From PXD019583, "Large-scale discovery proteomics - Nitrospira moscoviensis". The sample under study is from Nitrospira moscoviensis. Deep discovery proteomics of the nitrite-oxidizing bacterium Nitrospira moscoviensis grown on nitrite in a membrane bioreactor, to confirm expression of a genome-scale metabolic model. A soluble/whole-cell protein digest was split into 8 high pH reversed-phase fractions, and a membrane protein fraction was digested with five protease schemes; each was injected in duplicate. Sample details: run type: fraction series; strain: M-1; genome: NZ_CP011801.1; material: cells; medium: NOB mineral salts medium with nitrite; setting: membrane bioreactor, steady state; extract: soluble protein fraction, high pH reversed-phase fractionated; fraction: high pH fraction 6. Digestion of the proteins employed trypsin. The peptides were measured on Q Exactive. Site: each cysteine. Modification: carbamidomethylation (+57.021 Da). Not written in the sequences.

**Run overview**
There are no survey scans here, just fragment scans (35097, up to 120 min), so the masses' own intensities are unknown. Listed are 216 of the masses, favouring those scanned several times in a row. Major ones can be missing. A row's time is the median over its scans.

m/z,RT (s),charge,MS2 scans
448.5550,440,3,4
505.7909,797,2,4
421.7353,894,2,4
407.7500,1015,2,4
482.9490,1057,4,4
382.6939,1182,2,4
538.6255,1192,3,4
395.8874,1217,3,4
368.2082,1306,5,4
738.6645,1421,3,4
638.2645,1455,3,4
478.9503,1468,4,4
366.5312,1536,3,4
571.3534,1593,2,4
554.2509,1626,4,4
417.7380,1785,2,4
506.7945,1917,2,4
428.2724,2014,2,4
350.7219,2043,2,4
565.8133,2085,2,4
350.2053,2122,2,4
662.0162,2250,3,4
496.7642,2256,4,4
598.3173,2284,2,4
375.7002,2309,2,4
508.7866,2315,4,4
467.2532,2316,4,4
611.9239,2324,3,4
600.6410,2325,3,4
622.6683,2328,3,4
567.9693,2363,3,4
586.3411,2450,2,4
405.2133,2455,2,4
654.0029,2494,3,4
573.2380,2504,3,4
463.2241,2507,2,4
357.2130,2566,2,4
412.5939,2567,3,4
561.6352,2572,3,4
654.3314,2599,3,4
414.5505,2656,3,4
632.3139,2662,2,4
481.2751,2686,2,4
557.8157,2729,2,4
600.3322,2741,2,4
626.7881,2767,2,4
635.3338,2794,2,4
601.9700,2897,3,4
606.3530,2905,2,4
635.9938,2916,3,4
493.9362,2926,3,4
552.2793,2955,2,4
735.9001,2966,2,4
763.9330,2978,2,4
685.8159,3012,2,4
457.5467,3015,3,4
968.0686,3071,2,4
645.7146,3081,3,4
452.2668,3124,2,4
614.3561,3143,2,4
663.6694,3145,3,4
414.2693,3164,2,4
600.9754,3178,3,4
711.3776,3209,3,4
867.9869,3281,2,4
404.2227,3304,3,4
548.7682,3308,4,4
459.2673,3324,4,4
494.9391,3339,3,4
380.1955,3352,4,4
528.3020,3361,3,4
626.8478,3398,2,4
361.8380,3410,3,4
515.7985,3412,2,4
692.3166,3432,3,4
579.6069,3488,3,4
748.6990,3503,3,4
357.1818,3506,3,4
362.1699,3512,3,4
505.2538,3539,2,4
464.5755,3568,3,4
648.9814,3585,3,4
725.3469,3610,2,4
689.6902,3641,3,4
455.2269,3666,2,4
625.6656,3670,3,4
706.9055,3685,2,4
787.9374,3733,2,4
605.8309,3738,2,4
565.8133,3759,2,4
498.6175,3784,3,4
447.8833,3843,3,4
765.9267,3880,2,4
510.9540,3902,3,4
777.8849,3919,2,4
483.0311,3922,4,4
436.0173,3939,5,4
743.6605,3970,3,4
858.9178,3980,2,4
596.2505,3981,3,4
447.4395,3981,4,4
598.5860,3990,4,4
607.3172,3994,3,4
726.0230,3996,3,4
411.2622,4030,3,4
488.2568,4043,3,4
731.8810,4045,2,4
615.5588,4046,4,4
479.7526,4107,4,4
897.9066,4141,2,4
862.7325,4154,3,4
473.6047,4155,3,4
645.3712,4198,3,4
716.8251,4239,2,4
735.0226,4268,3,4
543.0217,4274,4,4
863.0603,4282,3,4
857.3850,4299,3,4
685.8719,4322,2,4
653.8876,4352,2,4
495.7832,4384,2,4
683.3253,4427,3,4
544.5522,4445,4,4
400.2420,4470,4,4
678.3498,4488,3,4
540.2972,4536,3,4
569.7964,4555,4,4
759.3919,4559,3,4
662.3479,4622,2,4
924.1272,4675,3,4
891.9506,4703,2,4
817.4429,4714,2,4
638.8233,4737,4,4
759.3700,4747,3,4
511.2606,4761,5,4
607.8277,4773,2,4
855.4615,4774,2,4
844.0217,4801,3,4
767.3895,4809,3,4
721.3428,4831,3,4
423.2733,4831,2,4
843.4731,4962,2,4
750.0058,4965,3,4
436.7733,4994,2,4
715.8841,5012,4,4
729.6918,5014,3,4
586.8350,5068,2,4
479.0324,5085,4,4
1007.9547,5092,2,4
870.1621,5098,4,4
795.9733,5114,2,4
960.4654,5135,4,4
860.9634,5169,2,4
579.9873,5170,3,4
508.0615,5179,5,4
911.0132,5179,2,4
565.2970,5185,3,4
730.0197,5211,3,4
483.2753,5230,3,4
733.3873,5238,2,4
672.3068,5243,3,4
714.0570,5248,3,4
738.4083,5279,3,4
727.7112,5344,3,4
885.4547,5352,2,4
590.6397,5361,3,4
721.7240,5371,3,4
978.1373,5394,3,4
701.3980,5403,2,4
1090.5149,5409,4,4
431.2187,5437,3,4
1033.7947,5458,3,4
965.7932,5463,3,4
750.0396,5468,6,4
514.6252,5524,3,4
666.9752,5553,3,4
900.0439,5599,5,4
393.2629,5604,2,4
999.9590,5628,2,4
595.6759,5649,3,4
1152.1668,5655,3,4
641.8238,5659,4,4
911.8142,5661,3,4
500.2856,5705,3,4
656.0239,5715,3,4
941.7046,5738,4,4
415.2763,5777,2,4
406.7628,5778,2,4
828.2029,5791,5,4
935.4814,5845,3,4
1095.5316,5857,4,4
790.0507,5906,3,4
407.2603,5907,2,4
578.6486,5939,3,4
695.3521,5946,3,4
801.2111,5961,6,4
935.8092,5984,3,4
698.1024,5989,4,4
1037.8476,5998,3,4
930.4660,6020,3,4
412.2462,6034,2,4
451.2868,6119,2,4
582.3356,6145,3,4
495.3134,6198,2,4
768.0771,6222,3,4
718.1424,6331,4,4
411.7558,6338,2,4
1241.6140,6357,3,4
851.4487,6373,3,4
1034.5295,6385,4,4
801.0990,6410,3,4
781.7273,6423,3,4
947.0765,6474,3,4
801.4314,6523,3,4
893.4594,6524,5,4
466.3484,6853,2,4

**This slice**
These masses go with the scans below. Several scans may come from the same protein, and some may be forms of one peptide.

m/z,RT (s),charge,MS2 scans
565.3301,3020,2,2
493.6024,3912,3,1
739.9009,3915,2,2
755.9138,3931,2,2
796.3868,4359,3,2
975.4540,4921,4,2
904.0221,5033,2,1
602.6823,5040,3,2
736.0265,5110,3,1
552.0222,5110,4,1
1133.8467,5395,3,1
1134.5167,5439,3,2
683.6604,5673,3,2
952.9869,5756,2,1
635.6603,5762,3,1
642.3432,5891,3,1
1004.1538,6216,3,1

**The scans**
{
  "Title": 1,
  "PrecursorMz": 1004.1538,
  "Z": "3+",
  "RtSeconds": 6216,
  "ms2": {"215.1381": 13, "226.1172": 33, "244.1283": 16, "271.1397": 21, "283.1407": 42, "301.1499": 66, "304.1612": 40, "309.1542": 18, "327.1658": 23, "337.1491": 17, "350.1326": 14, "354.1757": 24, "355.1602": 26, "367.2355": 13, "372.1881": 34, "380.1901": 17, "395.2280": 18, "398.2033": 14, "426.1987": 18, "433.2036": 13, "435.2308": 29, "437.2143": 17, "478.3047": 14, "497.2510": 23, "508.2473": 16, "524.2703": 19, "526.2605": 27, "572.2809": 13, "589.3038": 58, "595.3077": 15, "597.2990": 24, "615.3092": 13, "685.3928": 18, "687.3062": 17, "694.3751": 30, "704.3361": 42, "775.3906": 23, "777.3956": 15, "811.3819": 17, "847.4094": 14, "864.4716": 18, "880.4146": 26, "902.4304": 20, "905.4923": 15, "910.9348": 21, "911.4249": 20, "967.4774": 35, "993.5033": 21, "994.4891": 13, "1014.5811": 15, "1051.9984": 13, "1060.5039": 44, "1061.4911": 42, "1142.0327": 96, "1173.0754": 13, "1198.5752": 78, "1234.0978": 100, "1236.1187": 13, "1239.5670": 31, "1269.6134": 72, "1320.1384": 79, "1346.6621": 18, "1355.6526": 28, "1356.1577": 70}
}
Possible identities:
1. TAQATAALYDALQAAGFEVLWDDREER, probability 99%
From: Proline--tRNA ligase (proS, A0A0K2GAC6)
What each peak is: y21++ = 1234.0978, y19++ = 1142.0327, y23++ = 1320.1384, y20++ = 1198.5752, y22++ = 1269.6134, y24++ M+1 = 1356.1577, b3 = 301.1499, y4 = 589.3038, y18++ = 1060.5039, b3-H2O = 283.1407, y5 = 704.3361, y2 = 304.1612, y16++ = 967.4774, b4 = 372.1881, int. ATA-H2O = 226.1172, y24++ = 1355.6526, b6-H2O = 526.2605, b4-NH3 = 355.1602, b4-H2O = 354.1757, b7-H2O = 597.2990, int. AQA = 271.1397, y15++ = 910.9348, y24-H2O++ = 1346.6621, y13++ = 811.3819, y5-NH3 = 687.3062, int. ATA = 244.1283, int. YDA = 350.1326, y4-NH3 = 572.2809, y3 = 433.2036, y18-NH3++ = 1051.9984, b7 = 615.3092

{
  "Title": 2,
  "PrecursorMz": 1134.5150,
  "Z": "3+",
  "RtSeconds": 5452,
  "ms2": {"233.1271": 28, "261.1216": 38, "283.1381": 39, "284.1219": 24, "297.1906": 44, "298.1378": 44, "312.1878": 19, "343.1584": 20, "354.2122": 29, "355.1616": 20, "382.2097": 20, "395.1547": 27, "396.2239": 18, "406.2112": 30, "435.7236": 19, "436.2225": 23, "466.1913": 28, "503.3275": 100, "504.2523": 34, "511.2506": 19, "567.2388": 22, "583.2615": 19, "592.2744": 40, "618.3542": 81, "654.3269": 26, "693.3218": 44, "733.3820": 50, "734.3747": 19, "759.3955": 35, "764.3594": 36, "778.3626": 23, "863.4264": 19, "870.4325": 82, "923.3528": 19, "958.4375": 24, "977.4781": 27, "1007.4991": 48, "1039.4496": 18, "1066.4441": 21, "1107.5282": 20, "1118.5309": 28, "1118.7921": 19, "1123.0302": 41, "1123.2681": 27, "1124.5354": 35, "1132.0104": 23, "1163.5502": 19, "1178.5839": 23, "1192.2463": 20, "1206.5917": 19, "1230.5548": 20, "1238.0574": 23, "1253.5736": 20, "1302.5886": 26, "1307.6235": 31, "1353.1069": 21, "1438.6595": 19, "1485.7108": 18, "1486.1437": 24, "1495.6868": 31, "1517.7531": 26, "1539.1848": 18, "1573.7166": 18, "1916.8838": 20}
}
Possible identities:
1. GGPLGEGEVEGGVVSCPWHGWQFNVATGECVK at M+2, probability 90%
From: Dioxygenase, ferredoxin subunit (NITMOv2_2064, A0A0K2GC00)
What each peak is: y6 = 693.3218, y5 = 592.2744, y7 = 764.3594, y10 = 1124.5354, y13 = 1495.6868, y3 = 406.2112, a5 = 354.2122, y9 = 977.4781, y23++ = 1302.5886, y16++ = 958.4375, y22++ = 1238.0574, b9-H2O = 778.3626, int. VEGG = 343.1584, b5 = 382.2097, y8 = 863.4264, b6 = 511.2506, y12 = 1438.6595

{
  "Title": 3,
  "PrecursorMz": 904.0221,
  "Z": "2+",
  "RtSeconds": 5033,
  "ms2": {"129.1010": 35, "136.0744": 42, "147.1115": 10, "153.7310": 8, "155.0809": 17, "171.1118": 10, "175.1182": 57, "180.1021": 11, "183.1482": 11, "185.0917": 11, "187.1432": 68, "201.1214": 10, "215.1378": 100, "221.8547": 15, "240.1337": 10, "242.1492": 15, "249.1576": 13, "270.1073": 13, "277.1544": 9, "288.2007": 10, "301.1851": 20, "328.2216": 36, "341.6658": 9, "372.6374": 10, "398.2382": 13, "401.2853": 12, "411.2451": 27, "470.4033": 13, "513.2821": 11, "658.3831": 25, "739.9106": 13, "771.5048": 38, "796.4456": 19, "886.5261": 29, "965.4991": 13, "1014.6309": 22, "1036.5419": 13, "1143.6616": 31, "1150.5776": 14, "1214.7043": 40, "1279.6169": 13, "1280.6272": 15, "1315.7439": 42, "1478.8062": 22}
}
Possible identities:
1. TLLYTAEKDTVAVLIR at M+1, probability 99%
From: Proline--tRNA ligase (proS, A0A0K2GAC6)
What each peak is: b2 = 215.1378, a2 = 187.1432, y1 = 175.1182, y12 = 1315.7439, Y immonium = 136.0744, y11 = 1214.7043, y7 = 771.5048, b3 = 328.2216, y10 = 1143.6616, y8 = 886.5261, y12++ = 658.3831, y9 = 1014.6309, y13 = 1478.8062, y14++ = 796.4456, int. LY-CO = 249.1576, y13++ = 739.9106, y3 = 401.2853, int. TV = 201.1214, int. VA = 171.1118, y2 = 288.2007, int. LY = 277.1544

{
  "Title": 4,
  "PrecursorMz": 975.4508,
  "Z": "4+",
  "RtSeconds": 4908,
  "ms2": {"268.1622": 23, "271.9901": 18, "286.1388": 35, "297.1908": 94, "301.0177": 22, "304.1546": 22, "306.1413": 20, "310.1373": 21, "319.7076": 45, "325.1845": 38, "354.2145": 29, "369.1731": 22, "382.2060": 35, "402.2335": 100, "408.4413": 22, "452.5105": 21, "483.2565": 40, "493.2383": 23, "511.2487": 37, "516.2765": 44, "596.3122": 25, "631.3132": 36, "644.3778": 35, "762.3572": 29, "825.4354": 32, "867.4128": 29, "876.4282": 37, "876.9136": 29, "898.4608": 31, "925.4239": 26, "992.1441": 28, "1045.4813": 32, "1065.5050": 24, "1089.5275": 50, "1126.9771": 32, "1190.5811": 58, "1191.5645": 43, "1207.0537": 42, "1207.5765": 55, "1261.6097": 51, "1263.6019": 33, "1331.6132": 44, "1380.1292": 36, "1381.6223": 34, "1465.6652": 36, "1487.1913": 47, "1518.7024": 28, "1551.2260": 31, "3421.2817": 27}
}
Possible identities:
1. GGPLGEGEVEGGVVSCPWHGWQFN[Deamidated]VATGECVKNPSAK at M+1, probability 55%
2. GGPLGEGEVEGGVVSCPWHGWQ[Deamidated]FNVATGECVKNPSAK at M+1, probability 15%
3. GGPLGEGEVEGGVVSCPWHGWQFNVATGECVKNPSAK at M+2, probability 15%
The 1 Da shift has two readings: isotope or deamidation.
From: Dioxygenase, ferredoxin subunit (NITMOv2_2064, A0A0K2GC00)
What each peak is for the first candidate: y4 = 402.2335, a4 = 297.1908, y11 = 1190.5811, y21++ = 1207.5765, y12 = 1261.6097, y10 = 1089.5275, y27++ = 1487.1913, y5 = 516.2765, a6 = 483.2565, b4 = 325.1845, b6 = 511.2487, y12++ = 631.3132, y6 = 644.3778, b5 = 382.2060, int. GEV = 286.1388, y16-NH3++ = 867.4128, a5 = 354.2145, b10 = 925.4239, b6-H2O = 493.2383

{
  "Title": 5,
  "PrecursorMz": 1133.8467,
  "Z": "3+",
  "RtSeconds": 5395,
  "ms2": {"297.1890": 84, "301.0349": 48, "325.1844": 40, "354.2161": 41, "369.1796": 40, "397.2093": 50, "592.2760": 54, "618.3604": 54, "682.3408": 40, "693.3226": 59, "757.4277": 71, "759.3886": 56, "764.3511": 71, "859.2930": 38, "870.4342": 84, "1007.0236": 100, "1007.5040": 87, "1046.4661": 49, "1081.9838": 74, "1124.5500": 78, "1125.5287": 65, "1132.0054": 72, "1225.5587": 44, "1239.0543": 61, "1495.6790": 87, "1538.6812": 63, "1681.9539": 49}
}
Possible identities:
1. GGPLGEGEVEGGVVSCPWHGWQFNVATGECVK, probability 60%
From: Dioxygenase, ferredoxin subunit (NITMOv2_2064, A0A0K2GC00), if the peptide is right
What each peak is: y13 = 1495.6790, a4 = 297.1890, y10 = 1124.5500, y18++ = 1081.9838, y7 = 764.3511, y6 = 693.3226, y5 = 592.2760, int. PLGE = 397.2093, b4 = 325.1844

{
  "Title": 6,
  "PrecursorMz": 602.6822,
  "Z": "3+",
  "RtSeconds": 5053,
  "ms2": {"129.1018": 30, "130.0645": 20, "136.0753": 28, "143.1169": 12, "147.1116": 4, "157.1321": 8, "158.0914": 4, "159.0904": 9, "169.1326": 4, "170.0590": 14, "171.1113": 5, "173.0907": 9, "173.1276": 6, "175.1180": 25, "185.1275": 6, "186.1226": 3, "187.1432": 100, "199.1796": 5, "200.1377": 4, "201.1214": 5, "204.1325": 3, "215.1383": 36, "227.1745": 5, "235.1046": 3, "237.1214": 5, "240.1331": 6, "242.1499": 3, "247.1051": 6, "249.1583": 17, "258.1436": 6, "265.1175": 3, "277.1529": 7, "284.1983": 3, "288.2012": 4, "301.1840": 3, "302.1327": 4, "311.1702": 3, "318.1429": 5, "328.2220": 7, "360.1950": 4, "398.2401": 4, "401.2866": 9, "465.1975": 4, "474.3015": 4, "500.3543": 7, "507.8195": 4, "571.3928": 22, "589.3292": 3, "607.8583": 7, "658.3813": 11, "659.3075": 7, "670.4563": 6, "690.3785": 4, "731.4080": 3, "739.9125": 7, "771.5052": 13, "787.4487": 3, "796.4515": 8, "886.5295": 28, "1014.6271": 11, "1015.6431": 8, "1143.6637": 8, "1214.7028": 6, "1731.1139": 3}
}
Possible identities:
1. TLLYTAEKDTVAVLIR, probability 99%
From: Proline--tRNA ligase (proS, A0A0K2GAC6)
What each peak is: a2 = 187.1432, b2 = 215.1383, y8 = 886.5295, Y immonium = 136.0753, y1 = 175.1180, y5 = 571.3928, int. LY-CO = 249.1583, y7 = 771.5052, int. VA-CO = 143.1169, y9 = 1014.6271, y12++ = 658.3813, y3 = 401.2866, int. TA = 173.0907, y10 = 1143.6637, y14++ = 796.4515, y4 = 500.3543, b3 = 328.2220, y11++ = 607.8583, y13++ = 739.9125, int. LY = 277.1529, int. EK-H2O = 240.1331, int. TV-CO = 173.1276, int. YT-H2O = 247.1051, int. EK = 258.1436, y11 = 1214.7028, y6 = 670.4563, int. LL = 227.1745, int. YT-CO = 237.1214, int. VA = 171.1113, int. LL-CO = 199.1796, int. TV = 201.1214, y2 = 288.2012, y1-NH3 = 158.0914, int. YTAE = 465.1975, y9++ = 507.8195, int. TAE = 302.1327, int. AVL = 284.1983, y13-NH3++ = 731.4080, int. YT = 265.1175, y14-H2O++ = 787.4487

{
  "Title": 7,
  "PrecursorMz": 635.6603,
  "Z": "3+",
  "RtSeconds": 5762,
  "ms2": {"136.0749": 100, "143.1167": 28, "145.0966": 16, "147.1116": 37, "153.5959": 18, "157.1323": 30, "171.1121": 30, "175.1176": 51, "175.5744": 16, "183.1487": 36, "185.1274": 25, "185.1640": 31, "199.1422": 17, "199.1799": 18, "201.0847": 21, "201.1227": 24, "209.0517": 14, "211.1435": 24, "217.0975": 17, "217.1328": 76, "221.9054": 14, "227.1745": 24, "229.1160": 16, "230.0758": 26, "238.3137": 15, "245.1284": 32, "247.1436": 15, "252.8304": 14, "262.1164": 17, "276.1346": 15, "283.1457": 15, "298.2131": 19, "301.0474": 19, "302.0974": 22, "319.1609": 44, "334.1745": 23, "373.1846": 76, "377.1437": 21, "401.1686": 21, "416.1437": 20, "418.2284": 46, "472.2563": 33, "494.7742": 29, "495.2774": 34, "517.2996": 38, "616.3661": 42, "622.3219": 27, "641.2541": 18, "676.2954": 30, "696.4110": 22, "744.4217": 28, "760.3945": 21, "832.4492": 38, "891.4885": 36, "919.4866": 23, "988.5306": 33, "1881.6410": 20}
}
Possible identities:
1. FNDADLIGAPFQVVVGDK, probability 99%
From: Proline--tRNA ligase (proS, A0A0K2GAC6)
What each peak is: int. PFQ = 373.1846, y4 = 418.2284, y3 = 319.1609, y6 = 616.3661, y5 = 517.2996, y1 = 147.1116, y8 = 891.4885, y9++ M+1 = 495.2774, y9 = 988.5306, int. PFQV = 472.2563, b6 = 676.2954, y9++ = 494.7742, y7 = 744.4217, int. DAD = 302.0974, b3 = 377.1437, int. VVV = 298.2131, b2 = 262.1164

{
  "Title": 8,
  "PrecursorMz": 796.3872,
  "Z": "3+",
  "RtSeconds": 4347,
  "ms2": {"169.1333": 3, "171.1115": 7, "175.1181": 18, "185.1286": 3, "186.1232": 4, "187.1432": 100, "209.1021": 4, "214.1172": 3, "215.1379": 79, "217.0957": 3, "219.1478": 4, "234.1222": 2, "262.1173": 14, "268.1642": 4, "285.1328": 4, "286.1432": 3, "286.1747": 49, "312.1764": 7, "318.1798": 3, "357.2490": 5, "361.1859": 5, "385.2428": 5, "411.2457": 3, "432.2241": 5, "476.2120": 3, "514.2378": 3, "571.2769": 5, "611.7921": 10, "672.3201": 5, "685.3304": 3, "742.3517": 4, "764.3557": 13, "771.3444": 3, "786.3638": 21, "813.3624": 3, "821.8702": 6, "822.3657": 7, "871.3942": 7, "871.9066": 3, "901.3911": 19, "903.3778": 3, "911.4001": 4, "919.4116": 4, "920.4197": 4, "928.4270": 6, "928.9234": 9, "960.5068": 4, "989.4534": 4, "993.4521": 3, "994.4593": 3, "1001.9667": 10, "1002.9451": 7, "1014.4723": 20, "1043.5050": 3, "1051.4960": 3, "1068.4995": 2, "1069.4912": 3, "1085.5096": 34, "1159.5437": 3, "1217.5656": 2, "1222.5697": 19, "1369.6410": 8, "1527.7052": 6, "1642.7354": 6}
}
Possible identities:
1. TLAVFNVDGTFHAIDNTCVHR, probability 99%
From: Dioxygenase, ferredoxin subunit (NITMOv2_2064, A0A0K2GC00)
What each peak is: a2 = 187.1432, b2 = 215.1379, b3 = 286.1747, y9 = 1085.5096, y6 = 786.3638, y8 = 1014.4723, y7 = 901.3911, y10 = 1222.5697, y1 = 175.1181, int. FN = 262.1173, y13++ = 764.3557, y10++ = 611.7921, y17++ = 1001.9667, y16++ M+1 = 928.9234, y11 = 1369.6410, y2 = 312.1764, int. AV = 171.1115, y15++ = 871.3942, y14++ M+1 = 822.3657, y14 = 1642.7354, y13 = 1527.7052, y16++ = 928.4270, y14++ = 821.8702, int. VFN = 361.1859, int. AVFN = 432.2241, a4 = 357.2490, y4 = 571.2769, b4 = 385.2428, y5 = 672.3201, b3-H2O = 268.1642, int. HA = 209.1021, y16-H2O++ = 919.4116, int. NV-CO = 186.1232, int. FH = 285.1328, y3 = 411.2457, y11++ = 685.3304, y18++ = 1051.4960, y14-NH3++ = 813.3624, y4++ = 286.1432, int. FNVD = 476.2120, int. LA = 185.1286, int. NV = 214.1172, int. AVF = 318.1798, y17-NH3++ = 993.4521, int. FN-CO = 234.1222

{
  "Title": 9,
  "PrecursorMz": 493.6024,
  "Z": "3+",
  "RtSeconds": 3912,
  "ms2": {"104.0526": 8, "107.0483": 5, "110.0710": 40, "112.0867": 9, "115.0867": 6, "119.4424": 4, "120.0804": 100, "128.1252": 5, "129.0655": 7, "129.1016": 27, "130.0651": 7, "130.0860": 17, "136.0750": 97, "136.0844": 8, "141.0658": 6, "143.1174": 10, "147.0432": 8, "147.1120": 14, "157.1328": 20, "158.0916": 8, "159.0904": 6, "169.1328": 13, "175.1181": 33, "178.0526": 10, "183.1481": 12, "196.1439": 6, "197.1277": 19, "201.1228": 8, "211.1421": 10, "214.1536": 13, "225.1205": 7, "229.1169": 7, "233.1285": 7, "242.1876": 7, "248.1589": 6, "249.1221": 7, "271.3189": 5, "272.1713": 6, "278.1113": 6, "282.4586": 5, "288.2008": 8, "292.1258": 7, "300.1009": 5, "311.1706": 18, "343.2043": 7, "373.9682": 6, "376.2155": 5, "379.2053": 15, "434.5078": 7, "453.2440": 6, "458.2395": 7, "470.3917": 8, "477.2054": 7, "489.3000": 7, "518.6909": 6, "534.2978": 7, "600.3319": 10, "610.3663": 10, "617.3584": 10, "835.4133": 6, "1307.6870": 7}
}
Possible identities:
1. QLPVNFYQIQTK, probability 90%
From: Proline--tRNA ligase (proS, A0A0K2GAC6)
What each peak is: F immonium = 120.0804, Y immonium = 136.0750, y1-H2O = 129.1016, int. PVN = 311.1706, y1-NH3 = 130.0860, y1 = 147.1120, a2 = 214.1536, y5 = 617.3584, y5-NH3 = 600.3319, y4 = 489.3000, b2-NH3 = 225.1205, int. PVNF = 458.2395, b5-H2O = 534.2978, y2 = 248.1589, y3 = 376.2155

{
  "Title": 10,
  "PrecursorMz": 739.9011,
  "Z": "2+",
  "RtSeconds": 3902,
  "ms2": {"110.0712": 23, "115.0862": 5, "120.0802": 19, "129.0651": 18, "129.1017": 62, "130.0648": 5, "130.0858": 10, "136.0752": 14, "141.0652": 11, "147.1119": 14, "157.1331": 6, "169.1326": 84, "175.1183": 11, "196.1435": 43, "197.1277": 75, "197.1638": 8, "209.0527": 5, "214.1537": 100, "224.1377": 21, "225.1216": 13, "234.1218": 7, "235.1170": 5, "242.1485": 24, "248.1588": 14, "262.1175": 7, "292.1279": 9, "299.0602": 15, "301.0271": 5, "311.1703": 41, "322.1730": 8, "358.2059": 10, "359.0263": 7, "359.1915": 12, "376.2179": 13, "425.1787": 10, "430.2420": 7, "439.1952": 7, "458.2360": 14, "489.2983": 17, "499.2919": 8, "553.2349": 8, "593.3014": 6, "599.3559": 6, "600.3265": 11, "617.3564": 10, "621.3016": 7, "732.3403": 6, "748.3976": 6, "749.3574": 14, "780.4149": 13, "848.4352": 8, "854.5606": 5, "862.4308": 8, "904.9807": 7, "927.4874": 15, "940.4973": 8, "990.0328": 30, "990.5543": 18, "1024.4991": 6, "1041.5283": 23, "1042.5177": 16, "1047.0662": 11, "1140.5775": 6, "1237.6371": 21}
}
Same neutral mass as scan 9, in a different charge state and at about the same time. Recurring here: scan 9's y1, y2, y3, y4 and y5.
Possible identities:
1. QLPVNFYQIQTK, probability 99%
From: Proline--tRNA ligase (proS, A0A0K2GAC6)
What each peak is: a2 = 214.1537, y1-H2O = 129.1017, int. PVN = 311.1703, b2 = 242.1485, y8 = 1041.5283, b2-H2O = 224.1377, y10 = 1237.6371, F immonium = 120.0802, y4 = 489.2983, y7 = 927.4874, y2 = 248.1588, int. PVNF = 458.2360, y1 = 147.1119, Y immonium = 136.0752, int. PVNFYQ = 749.3574, y3 = 376.2179, b2-NH3 = 225.1216, y6 = 780.4149, y3-NH3 = 359.1915, y5-NH3 = 600.3265, int. NFY = 425.1787, y5 = 617.3564, y3-H2O = 358.2059, y1-NH3 = 130.0858, b3-NH3 = 322.1730, b7 = 862.4308, int. NFYQ = 553.2349, int. PVNFY = 621.3016, int. FYQ = 439.1952, y8-NH3 = 1024.4991

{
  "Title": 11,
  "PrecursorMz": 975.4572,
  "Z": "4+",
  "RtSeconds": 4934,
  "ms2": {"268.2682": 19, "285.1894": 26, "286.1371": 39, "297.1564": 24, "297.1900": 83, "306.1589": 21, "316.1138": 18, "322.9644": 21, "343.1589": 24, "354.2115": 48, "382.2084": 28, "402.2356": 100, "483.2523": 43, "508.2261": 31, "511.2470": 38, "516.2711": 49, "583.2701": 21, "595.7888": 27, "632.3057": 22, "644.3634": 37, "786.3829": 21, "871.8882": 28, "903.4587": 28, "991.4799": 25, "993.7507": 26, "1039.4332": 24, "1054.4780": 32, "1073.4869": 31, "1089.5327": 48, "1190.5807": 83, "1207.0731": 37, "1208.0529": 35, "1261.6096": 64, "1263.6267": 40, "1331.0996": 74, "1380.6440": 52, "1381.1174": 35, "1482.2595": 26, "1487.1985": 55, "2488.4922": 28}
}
Possible identities:
1. GGPLGEGEVEGGVVSCPWHGWQFNVATGECVKNPSAK at M+2, probability 85%
From: Dioxygenase, ferredoxin subunit (NITMOv2_2064, A0A0K2GC00)
What each peak is: y4 = 402.2356, y11 = 1190.5807, y12 = 1261.6096, y5 = 516.2711, y10 = 1089.5327, a5 = 354.2115, a6 = 483.2523, int. GEV = 286.1371, b6 = 511.2470, y21++ = 1207.0731, y6 = 644.3634, b5 = 382.2084, y8 = 903.4587, y11++ = 595.7888, y27+++ = 991.4799, int. VEGG = 343.1589, int. PLGEGE = 583.2701, int. EGE = 316.1138

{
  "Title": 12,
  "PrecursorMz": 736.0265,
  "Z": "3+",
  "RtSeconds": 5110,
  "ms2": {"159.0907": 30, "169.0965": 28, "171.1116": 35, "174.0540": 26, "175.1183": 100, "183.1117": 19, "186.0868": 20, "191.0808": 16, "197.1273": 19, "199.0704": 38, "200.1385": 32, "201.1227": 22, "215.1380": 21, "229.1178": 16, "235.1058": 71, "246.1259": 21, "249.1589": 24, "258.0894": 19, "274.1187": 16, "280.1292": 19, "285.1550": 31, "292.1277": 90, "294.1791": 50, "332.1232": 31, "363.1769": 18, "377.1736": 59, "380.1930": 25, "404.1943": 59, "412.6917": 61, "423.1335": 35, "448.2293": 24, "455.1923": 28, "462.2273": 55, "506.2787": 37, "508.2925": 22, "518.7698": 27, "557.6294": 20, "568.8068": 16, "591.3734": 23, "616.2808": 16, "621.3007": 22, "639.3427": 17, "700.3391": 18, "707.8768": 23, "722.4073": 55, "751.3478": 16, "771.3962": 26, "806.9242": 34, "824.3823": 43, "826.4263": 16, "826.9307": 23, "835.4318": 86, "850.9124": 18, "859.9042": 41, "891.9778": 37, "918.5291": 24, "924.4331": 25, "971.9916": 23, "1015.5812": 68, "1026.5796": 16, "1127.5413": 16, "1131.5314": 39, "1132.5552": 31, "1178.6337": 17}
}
Possible identities:
1. DFCLGPTHEEVITDLFRR at M+1, probability 90%
From: Proline--tRNA ligase (proS, A0A0K2GAC6)
What each peak is: y1 = 175.1183, y14++ = 835.4318, a2 = 235.1058, y15++ = 891.9778, b3 = 423.1335, y13++ = 806.9242, y16++ = 971.9916, y4 = 591.3734, y14-NH3++ = 826.9307, y11++ = 707.8768, y10++ = 639.3427, y14-H2O++ = 826.4263

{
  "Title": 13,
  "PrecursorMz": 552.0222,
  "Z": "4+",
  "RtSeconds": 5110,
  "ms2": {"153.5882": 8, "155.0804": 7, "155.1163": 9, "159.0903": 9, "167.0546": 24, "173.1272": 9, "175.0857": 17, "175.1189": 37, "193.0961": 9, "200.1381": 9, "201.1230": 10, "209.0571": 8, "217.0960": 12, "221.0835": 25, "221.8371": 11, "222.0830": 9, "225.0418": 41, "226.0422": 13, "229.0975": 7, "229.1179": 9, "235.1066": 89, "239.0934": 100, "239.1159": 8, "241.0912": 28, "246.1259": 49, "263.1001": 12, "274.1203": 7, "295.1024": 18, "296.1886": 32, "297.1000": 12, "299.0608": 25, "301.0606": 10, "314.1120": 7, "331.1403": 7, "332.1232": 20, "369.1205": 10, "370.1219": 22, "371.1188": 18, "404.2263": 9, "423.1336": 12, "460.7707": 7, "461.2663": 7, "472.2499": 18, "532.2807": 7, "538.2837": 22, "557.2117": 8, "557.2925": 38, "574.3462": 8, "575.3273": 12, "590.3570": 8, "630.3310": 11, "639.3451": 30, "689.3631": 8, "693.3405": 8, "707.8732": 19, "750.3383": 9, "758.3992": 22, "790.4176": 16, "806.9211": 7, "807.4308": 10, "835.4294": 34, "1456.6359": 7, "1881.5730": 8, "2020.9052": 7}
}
Possible identities:
1. DFCLGPTHEEVITDLFRR, probability 99%
From: Proline--tRNA ligase (proS, A0A0K2GAC6)
What each peak is: a2 = 235.1066, int. CL-CO = 246.1259, y14+++ = 557.2925, y1 = 175.1189, y14++ = 835.4294, y4++ = 296.1886, y10++ = 639.3451, y12++ = 758.3992, y13+++ = 538.2837, y11++ = 707.8732, y11+++ = 472.2499, y6-NH3 = 790.4176, b3 = 423.1336, b2 = 263.1001, y10-H2O++ = 630.3310, int. EV-CO = 201.1230, y6++ = 404.2263, b13++ = 750.3383, int. EV = 229.1179, y5-NH3 = 689.3631, y4-NH3 = 574.3462, y13++ = 806.9211, int. CL = 274.1203, int. GP = 155.0804, y7++ = 460.7707, int. CLG = 331.1403, y3-NH3 = 461.2663

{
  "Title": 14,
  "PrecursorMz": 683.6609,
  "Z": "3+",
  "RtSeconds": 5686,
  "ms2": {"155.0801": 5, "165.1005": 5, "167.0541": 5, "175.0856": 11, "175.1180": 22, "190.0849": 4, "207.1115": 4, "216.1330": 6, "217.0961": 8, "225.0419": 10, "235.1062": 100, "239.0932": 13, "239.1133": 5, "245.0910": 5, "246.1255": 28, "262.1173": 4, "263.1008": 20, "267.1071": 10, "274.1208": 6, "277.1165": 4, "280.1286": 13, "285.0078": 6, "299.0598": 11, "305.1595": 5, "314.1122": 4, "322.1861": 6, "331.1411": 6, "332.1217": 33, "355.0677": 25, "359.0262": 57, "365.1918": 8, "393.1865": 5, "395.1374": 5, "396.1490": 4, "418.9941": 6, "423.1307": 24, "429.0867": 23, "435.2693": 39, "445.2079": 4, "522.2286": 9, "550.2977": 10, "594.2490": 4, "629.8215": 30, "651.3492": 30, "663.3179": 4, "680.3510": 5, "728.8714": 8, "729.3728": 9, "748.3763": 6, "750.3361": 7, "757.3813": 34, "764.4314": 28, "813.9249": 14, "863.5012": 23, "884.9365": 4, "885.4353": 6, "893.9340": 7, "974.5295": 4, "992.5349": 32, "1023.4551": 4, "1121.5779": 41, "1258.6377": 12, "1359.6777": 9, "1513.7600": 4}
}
Relative to scan 13, this peptide measures about 156.10 Da lighter. The peaks in common include that scan's b2, b3, b13++ and y1. Shifted by that mass, divided by the ion's charge: scan 13's y11++ to 629.8215 (y10++ here), y12++ to 680.3510 (y11++ here), y13++ to 728.8714 (y12++ here), y14++ to 757.3813 (y13++ here).
Possible identities:
1. DFCLGPTHEEVITDLFR, probability 99%
From: Proline--tRNA ligase (proS, A0A0K2GAC6)
What each peak is: a2 = 235.1062, y9 = 1121.5779, y3 = 435.2693, y13++ = 757.3813, y8 = 992.5349, y10++ = 629.8215, y5 = 651.3492, y6 = 764.4314, int. CL-CO = 246.1255, b3 = 423.1307, y7 = 863.5012, y1 = 175.1180, b2 = 263.1008, y14++ = 813.9249, y10 = 1258.6377, y4 = 550.2977, int. HE = 267.1071, y12++ M+1 = 729.3728, y11 = 1359.6777, y12++ = 728.8714, y15++ = 893.9340, b13++ = 750.3361, int. CLG = 331.1411, y13-H2O++ = 748.3763, y2 = 322.1861, int. CL = 274.1208, y15-H2O++ M+1 = 885.4353, b2-H2O = 245.0910, y2-NH3 = 305.1595, int. GPTH = 393.1865, y11++ = 680.3510, int. TH = 239.1133, a3 = 395.1374, int. GP = 155.0801, y8-H2O = 974.5295, int. PTHEE = 594.2490, y13 = 1513.7600, y15-H2O++ = 884.9365, int. HEE = 396.1490

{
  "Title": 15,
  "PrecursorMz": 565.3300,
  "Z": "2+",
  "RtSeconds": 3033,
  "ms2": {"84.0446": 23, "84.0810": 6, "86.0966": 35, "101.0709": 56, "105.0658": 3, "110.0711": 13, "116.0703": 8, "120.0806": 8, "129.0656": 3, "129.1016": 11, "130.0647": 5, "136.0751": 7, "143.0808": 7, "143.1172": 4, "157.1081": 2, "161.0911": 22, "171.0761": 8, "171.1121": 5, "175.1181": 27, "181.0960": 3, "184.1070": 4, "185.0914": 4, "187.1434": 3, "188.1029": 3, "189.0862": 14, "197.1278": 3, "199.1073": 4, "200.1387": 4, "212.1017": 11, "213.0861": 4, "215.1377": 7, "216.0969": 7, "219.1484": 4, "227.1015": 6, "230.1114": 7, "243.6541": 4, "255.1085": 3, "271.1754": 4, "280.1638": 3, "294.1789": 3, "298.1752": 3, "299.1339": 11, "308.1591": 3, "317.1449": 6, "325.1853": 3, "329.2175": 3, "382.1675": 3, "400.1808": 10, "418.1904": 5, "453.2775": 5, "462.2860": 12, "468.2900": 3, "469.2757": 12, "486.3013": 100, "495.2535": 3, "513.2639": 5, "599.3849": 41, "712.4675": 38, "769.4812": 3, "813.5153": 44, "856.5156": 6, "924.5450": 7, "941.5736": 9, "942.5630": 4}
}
Possible identities:
1. TSQTLIPTLR, probability 99%
From: Proline--tRNA ligase (proS, A0A0K2GAC6)
What each peak is: y4 = 486.3013, Q immonium = 101.0709, y7 = 813.5153, y5 = 599.3849, y6 = 712.4675, L/I immonium = 86.0966, y1 = 175.1181, Q-NH3 immonium = 84.0446, a2 = 161.0911, b2 = 189.0862, y8-H2O++ = 462.2860, y4-NH3 = 469.2757, int. QT-H2O = 212.1017, b3-H2O = 299.1339, b4-H2O = 400.1808, y8 = 941.5736, b2-H2O = 171.0761, int. SQ = 216.0969, int. QT = 230.1114, y8-NH3 = 924.5450, int. TL = 215.1377, b3 = 317.1449, b5-H2O = 513.2639, int. PT-CO = 171.1121, b4 = 418.1904, int. PT = 199.1073, y2-NH3 = 271.1754, int. TL-CO = 187.1434, int. TL-H2O = 197.1278, y4-H2O = 468.2900, int. PT-H2O = 181.0960, int. SQ-CO = 188.1029, y1-H2O = 157.1081

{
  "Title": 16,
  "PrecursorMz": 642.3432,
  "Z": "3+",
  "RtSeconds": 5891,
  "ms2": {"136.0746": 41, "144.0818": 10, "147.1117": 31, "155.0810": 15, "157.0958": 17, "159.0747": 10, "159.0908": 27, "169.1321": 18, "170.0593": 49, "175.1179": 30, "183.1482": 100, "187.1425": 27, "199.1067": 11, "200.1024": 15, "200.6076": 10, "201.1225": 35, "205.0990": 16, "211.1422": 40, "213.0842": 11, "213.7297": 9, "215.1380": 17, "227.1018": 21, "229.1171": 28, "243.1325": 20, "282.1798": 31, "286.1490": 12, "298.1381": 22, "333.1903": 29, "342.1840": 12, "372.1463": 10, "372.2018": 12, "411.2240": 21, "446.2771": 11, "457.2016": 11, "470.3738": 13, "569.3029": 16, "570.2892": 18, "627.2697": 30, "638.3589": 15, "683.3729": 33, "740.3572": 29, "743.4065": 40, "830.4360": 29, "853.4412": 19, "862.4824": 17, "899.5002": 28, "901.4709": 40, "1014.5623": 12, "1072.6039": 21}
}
Possible identities:
1. AGAQELLMPIASPAELWK, probability 99%
From: Proline--tRNA ligase (proS, A0A0K2GAC6)
What each peak is: y8 = 901.4709, y6 = 743.4065, b7 = 683.3729, y1 = 147.1117, int. PIA = 282.1798, y7 = 830.4360, y2 = 333.1903, W immonium = 159.0908, int. PAE = 298.1381, int. PAEL = 411.2240, b6 = 570.2892, b3 = 200.1024, y6++ = 372.2018, y9 = 1014.5623, int. LMP = 342.1840, y3 = 446.2771, b5 = 457.2016
Likely co-fragmented peptide: ERPEDIIPLAEQFVLR, 3+, precursor 642.35. Ions: y1 = 175.1179, b2 = 286.1490, b5 = 627.2697, b6 = 740.3572, b7 = 853.4412, y9 = 1072.6039

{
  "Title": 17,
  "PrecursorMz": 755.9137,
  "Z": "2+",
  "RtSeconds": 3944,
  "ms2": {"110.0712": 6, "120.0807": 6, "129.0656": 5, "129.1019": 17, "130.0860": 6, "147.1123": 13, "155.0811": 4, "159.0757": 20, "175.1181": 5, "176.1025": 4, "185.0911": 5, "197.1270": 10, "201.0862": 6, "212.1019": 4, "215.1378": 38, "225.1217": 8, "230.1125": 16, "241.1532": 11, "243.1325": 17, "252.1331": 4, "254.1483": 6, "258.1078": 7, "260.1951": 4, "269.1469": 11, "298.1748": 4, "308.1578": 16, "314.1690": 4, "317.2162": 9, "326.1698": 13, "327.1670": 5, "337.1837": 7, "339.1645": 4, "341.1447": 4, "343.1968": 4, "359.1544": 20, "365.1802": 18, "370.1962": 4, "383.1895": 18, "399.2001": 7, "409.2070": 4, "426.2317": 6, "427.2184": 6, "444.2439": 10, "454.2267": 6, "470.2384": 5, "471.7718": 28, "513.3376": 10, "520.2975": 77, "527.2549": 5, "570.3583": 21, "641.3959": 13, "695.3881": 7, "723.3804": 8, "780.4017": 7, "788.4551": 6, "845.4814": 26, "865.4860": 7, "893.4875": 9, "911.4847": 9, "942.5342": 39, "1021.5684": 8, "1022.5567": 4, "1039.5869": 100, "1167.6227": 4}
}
Possible identities:
1. ELTGAPPGFAGPVGLK, probability 99%
From: Proline--tRNA ligase (proS, A0A0K2GAC6)
What each peak is: y11 = 1039.5869, y11++ = 520.2975, y10 = 942.5342, a2 = 215.1378, y10++ = 471.7718, y9 = 845.4814, y6 = 570.3583, int. TG = 159.0757, b4-H2O = 383.1895, y1-H2O = 129.1019, b2 = 243.1325, int. TGA = 230.1125, b3-H2O = 326.1698, y7 = 641.3959, y1 = 147.1123, y5 = 513.3376, int. PV = 197.1270, y3 = 317.2162, b2-H2O = 225.1217, int. PPGF = 399.2001, int. GPV = 254.1483, b5-H2O = 454.2267, F immonium = 120.0807, y8 = 788.4551, y1-NH3 = 130.0860, int. PPGFA = 470.2384, int. GA = 129.0656, int. PPGFAG = 527.2549, int. TGAP = 327.1670, int. LTGA = 343.1968, y2 = 260.1951, int. PG = 155.0811, int. PPG = 252.1331, y11-NH3 = 1022.5567, int. TGA-H2O = 212.1019

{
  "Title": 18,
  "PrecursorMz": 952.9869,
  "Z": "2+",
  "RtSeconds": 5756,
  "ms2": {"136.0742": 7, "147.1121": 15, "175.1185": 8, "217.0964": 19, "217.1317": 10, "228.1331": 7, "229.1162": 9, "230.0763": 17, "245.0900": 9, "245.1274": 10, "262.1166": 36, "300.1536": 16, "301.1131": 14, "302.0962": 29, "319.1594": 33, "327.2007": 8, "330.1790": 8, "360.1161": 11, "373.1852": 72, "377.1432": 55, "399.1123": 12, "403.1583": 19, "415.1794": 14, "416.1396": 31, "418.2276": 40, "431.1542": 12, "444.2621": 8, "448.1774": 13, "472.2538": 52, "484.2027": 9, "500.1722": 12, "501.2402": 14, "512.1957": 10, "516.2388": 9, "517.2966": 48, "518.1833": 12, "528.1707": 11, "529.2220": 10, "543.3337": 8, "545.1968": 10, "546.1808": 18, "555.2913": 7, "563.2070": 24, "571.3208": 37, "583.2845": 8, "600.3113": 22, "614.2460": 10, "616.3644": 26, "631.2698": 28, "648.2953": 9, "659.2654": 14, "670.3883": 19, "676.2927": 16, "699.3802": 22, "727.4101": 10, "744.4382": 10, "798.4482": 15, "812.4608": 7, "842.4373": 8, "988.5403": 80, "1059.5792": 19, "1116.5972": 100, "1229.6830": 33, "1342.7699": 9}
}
The same neutral mass as scan 7, at another charge and at about the same time. Shared peaks include that scan's b3, b6, y1, y3, y4, y5, y6 and y9.
Possible identities:
1. FNDADLIGAPFQVVVGDK, probability 99%
From: Proline--tRNA ligase (proS, A0A0K2GAC6)
What each peak is: y11 = 1116.5972, y9 = 988.5403, int. PFQ = 373.1852, b3 = 377.1432, int. PFQV = 472.2538, y5 = 517.2966, y4 = 418.2276, int. PFQVV = 571.3208, b2 = 262.1166, y3 = 319.1594, y12 = 1229.6830, int. NDAD = 416.1396, int. DAD = 302.0962, y6 = 616.3644, b5 = 563.2070, int. PFQVVV = 670.3883, y10 = 1059.5792, b5-NH3 = 546.1808, int. ND = 230.0763, int. ADL = 300.1536, b6 = 676.2927, y1 = 147.1121, int. NDA = 301.1131, int. DADL = 415.1794, b6-NH3 = 659.2654, b4 = 448.1774, b4-NH3 = 431.1542, b3-NH3 = 360.1161, int. PF-CO = 217.1317, int. PF = 245.1274, b5-H2O = 545.1968, y13 = 1342.7699, b2-NH3 = 245.0900, a6 = 648.2953, int. DL = 229.1162, int. QVV = 327.2007, int. QV = 228.1331

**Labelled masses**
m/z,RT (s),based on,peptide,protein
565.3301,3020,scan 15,TSQTLIPTLR,proS
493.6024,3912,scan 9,QLPVNFYQIQTK,proS
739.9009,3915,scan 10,QLPVNFYQIQTK,proS
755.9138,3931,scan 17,ELTGAPPGFAGPVGLK,proS
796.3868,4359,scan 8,TLAVFNVDGTFHAIDNTCVHR,"Dioxygenase, ferredoxin subunit (A0A0K2GC00)"
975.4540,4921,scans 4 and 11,GGPLGEGEVEGGVVSCPWHGWQFNVATGECVKNPSAK at M+2,"Dioxygenase, ferredoxin subunit (A0A0K2GC00)"
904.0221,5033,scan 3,TLLYTAEKDTVAVLIR at M+1,proS
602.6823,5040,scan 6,TLLYTAEKDTVAVLIR,proS
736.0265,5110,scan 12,DFCLGPTHEEVITDLFRR at M+1,proS
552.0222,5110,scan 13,DFCLGPTHEEVITDLFRR,proS
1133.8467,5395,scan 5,GGPLGEGEVEGGVVSCPWHGWQFNVATGECVK (uncertain),"Dioxygenase, ferredoxin subunit (A0A0K2GC00), if the peptide is right"
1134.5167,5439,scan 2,GGPLGEGEVEGGVVSCPWHGWQFNVATGECVK at M+2,"Dioxygenase, ferredoxin subunit (A0A0K2GC00)"
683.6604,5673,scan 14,DFCLGPTHEEVITDLFR,proS
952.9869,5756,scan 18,FNDADLIGAPFQVVVGDK,proS
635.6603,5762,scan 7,FNDADLIGAPFQVVVGDK,proS
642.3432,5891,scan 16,AGAQELLMPIASPAELWK,proS
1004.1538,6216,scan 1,TAQATAALYDALQAAGFEVLWDDREER,proS

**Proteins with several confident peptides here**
- Scans 1, 3, 6, 7, 9, 10, 12, 13, 14, 15, 16, 17 and 18: 9 peptides of Proline--tRNA ligase (proS, A0A0K2GAC6). These scans cover residues 3-12, 64-81, 103-120, 127-138, 280-295, 324-339, 482-508 and 513-530 of its 567 residues.
- Scans 2, 4, 8 and 11: 3 peptides of Dioxygenase, ferredoxin subunit (NITMOv2_2064, A0A0K2GC00). These scans cover residues 27-84 of its 101 residues. Scan 5 may belong here too.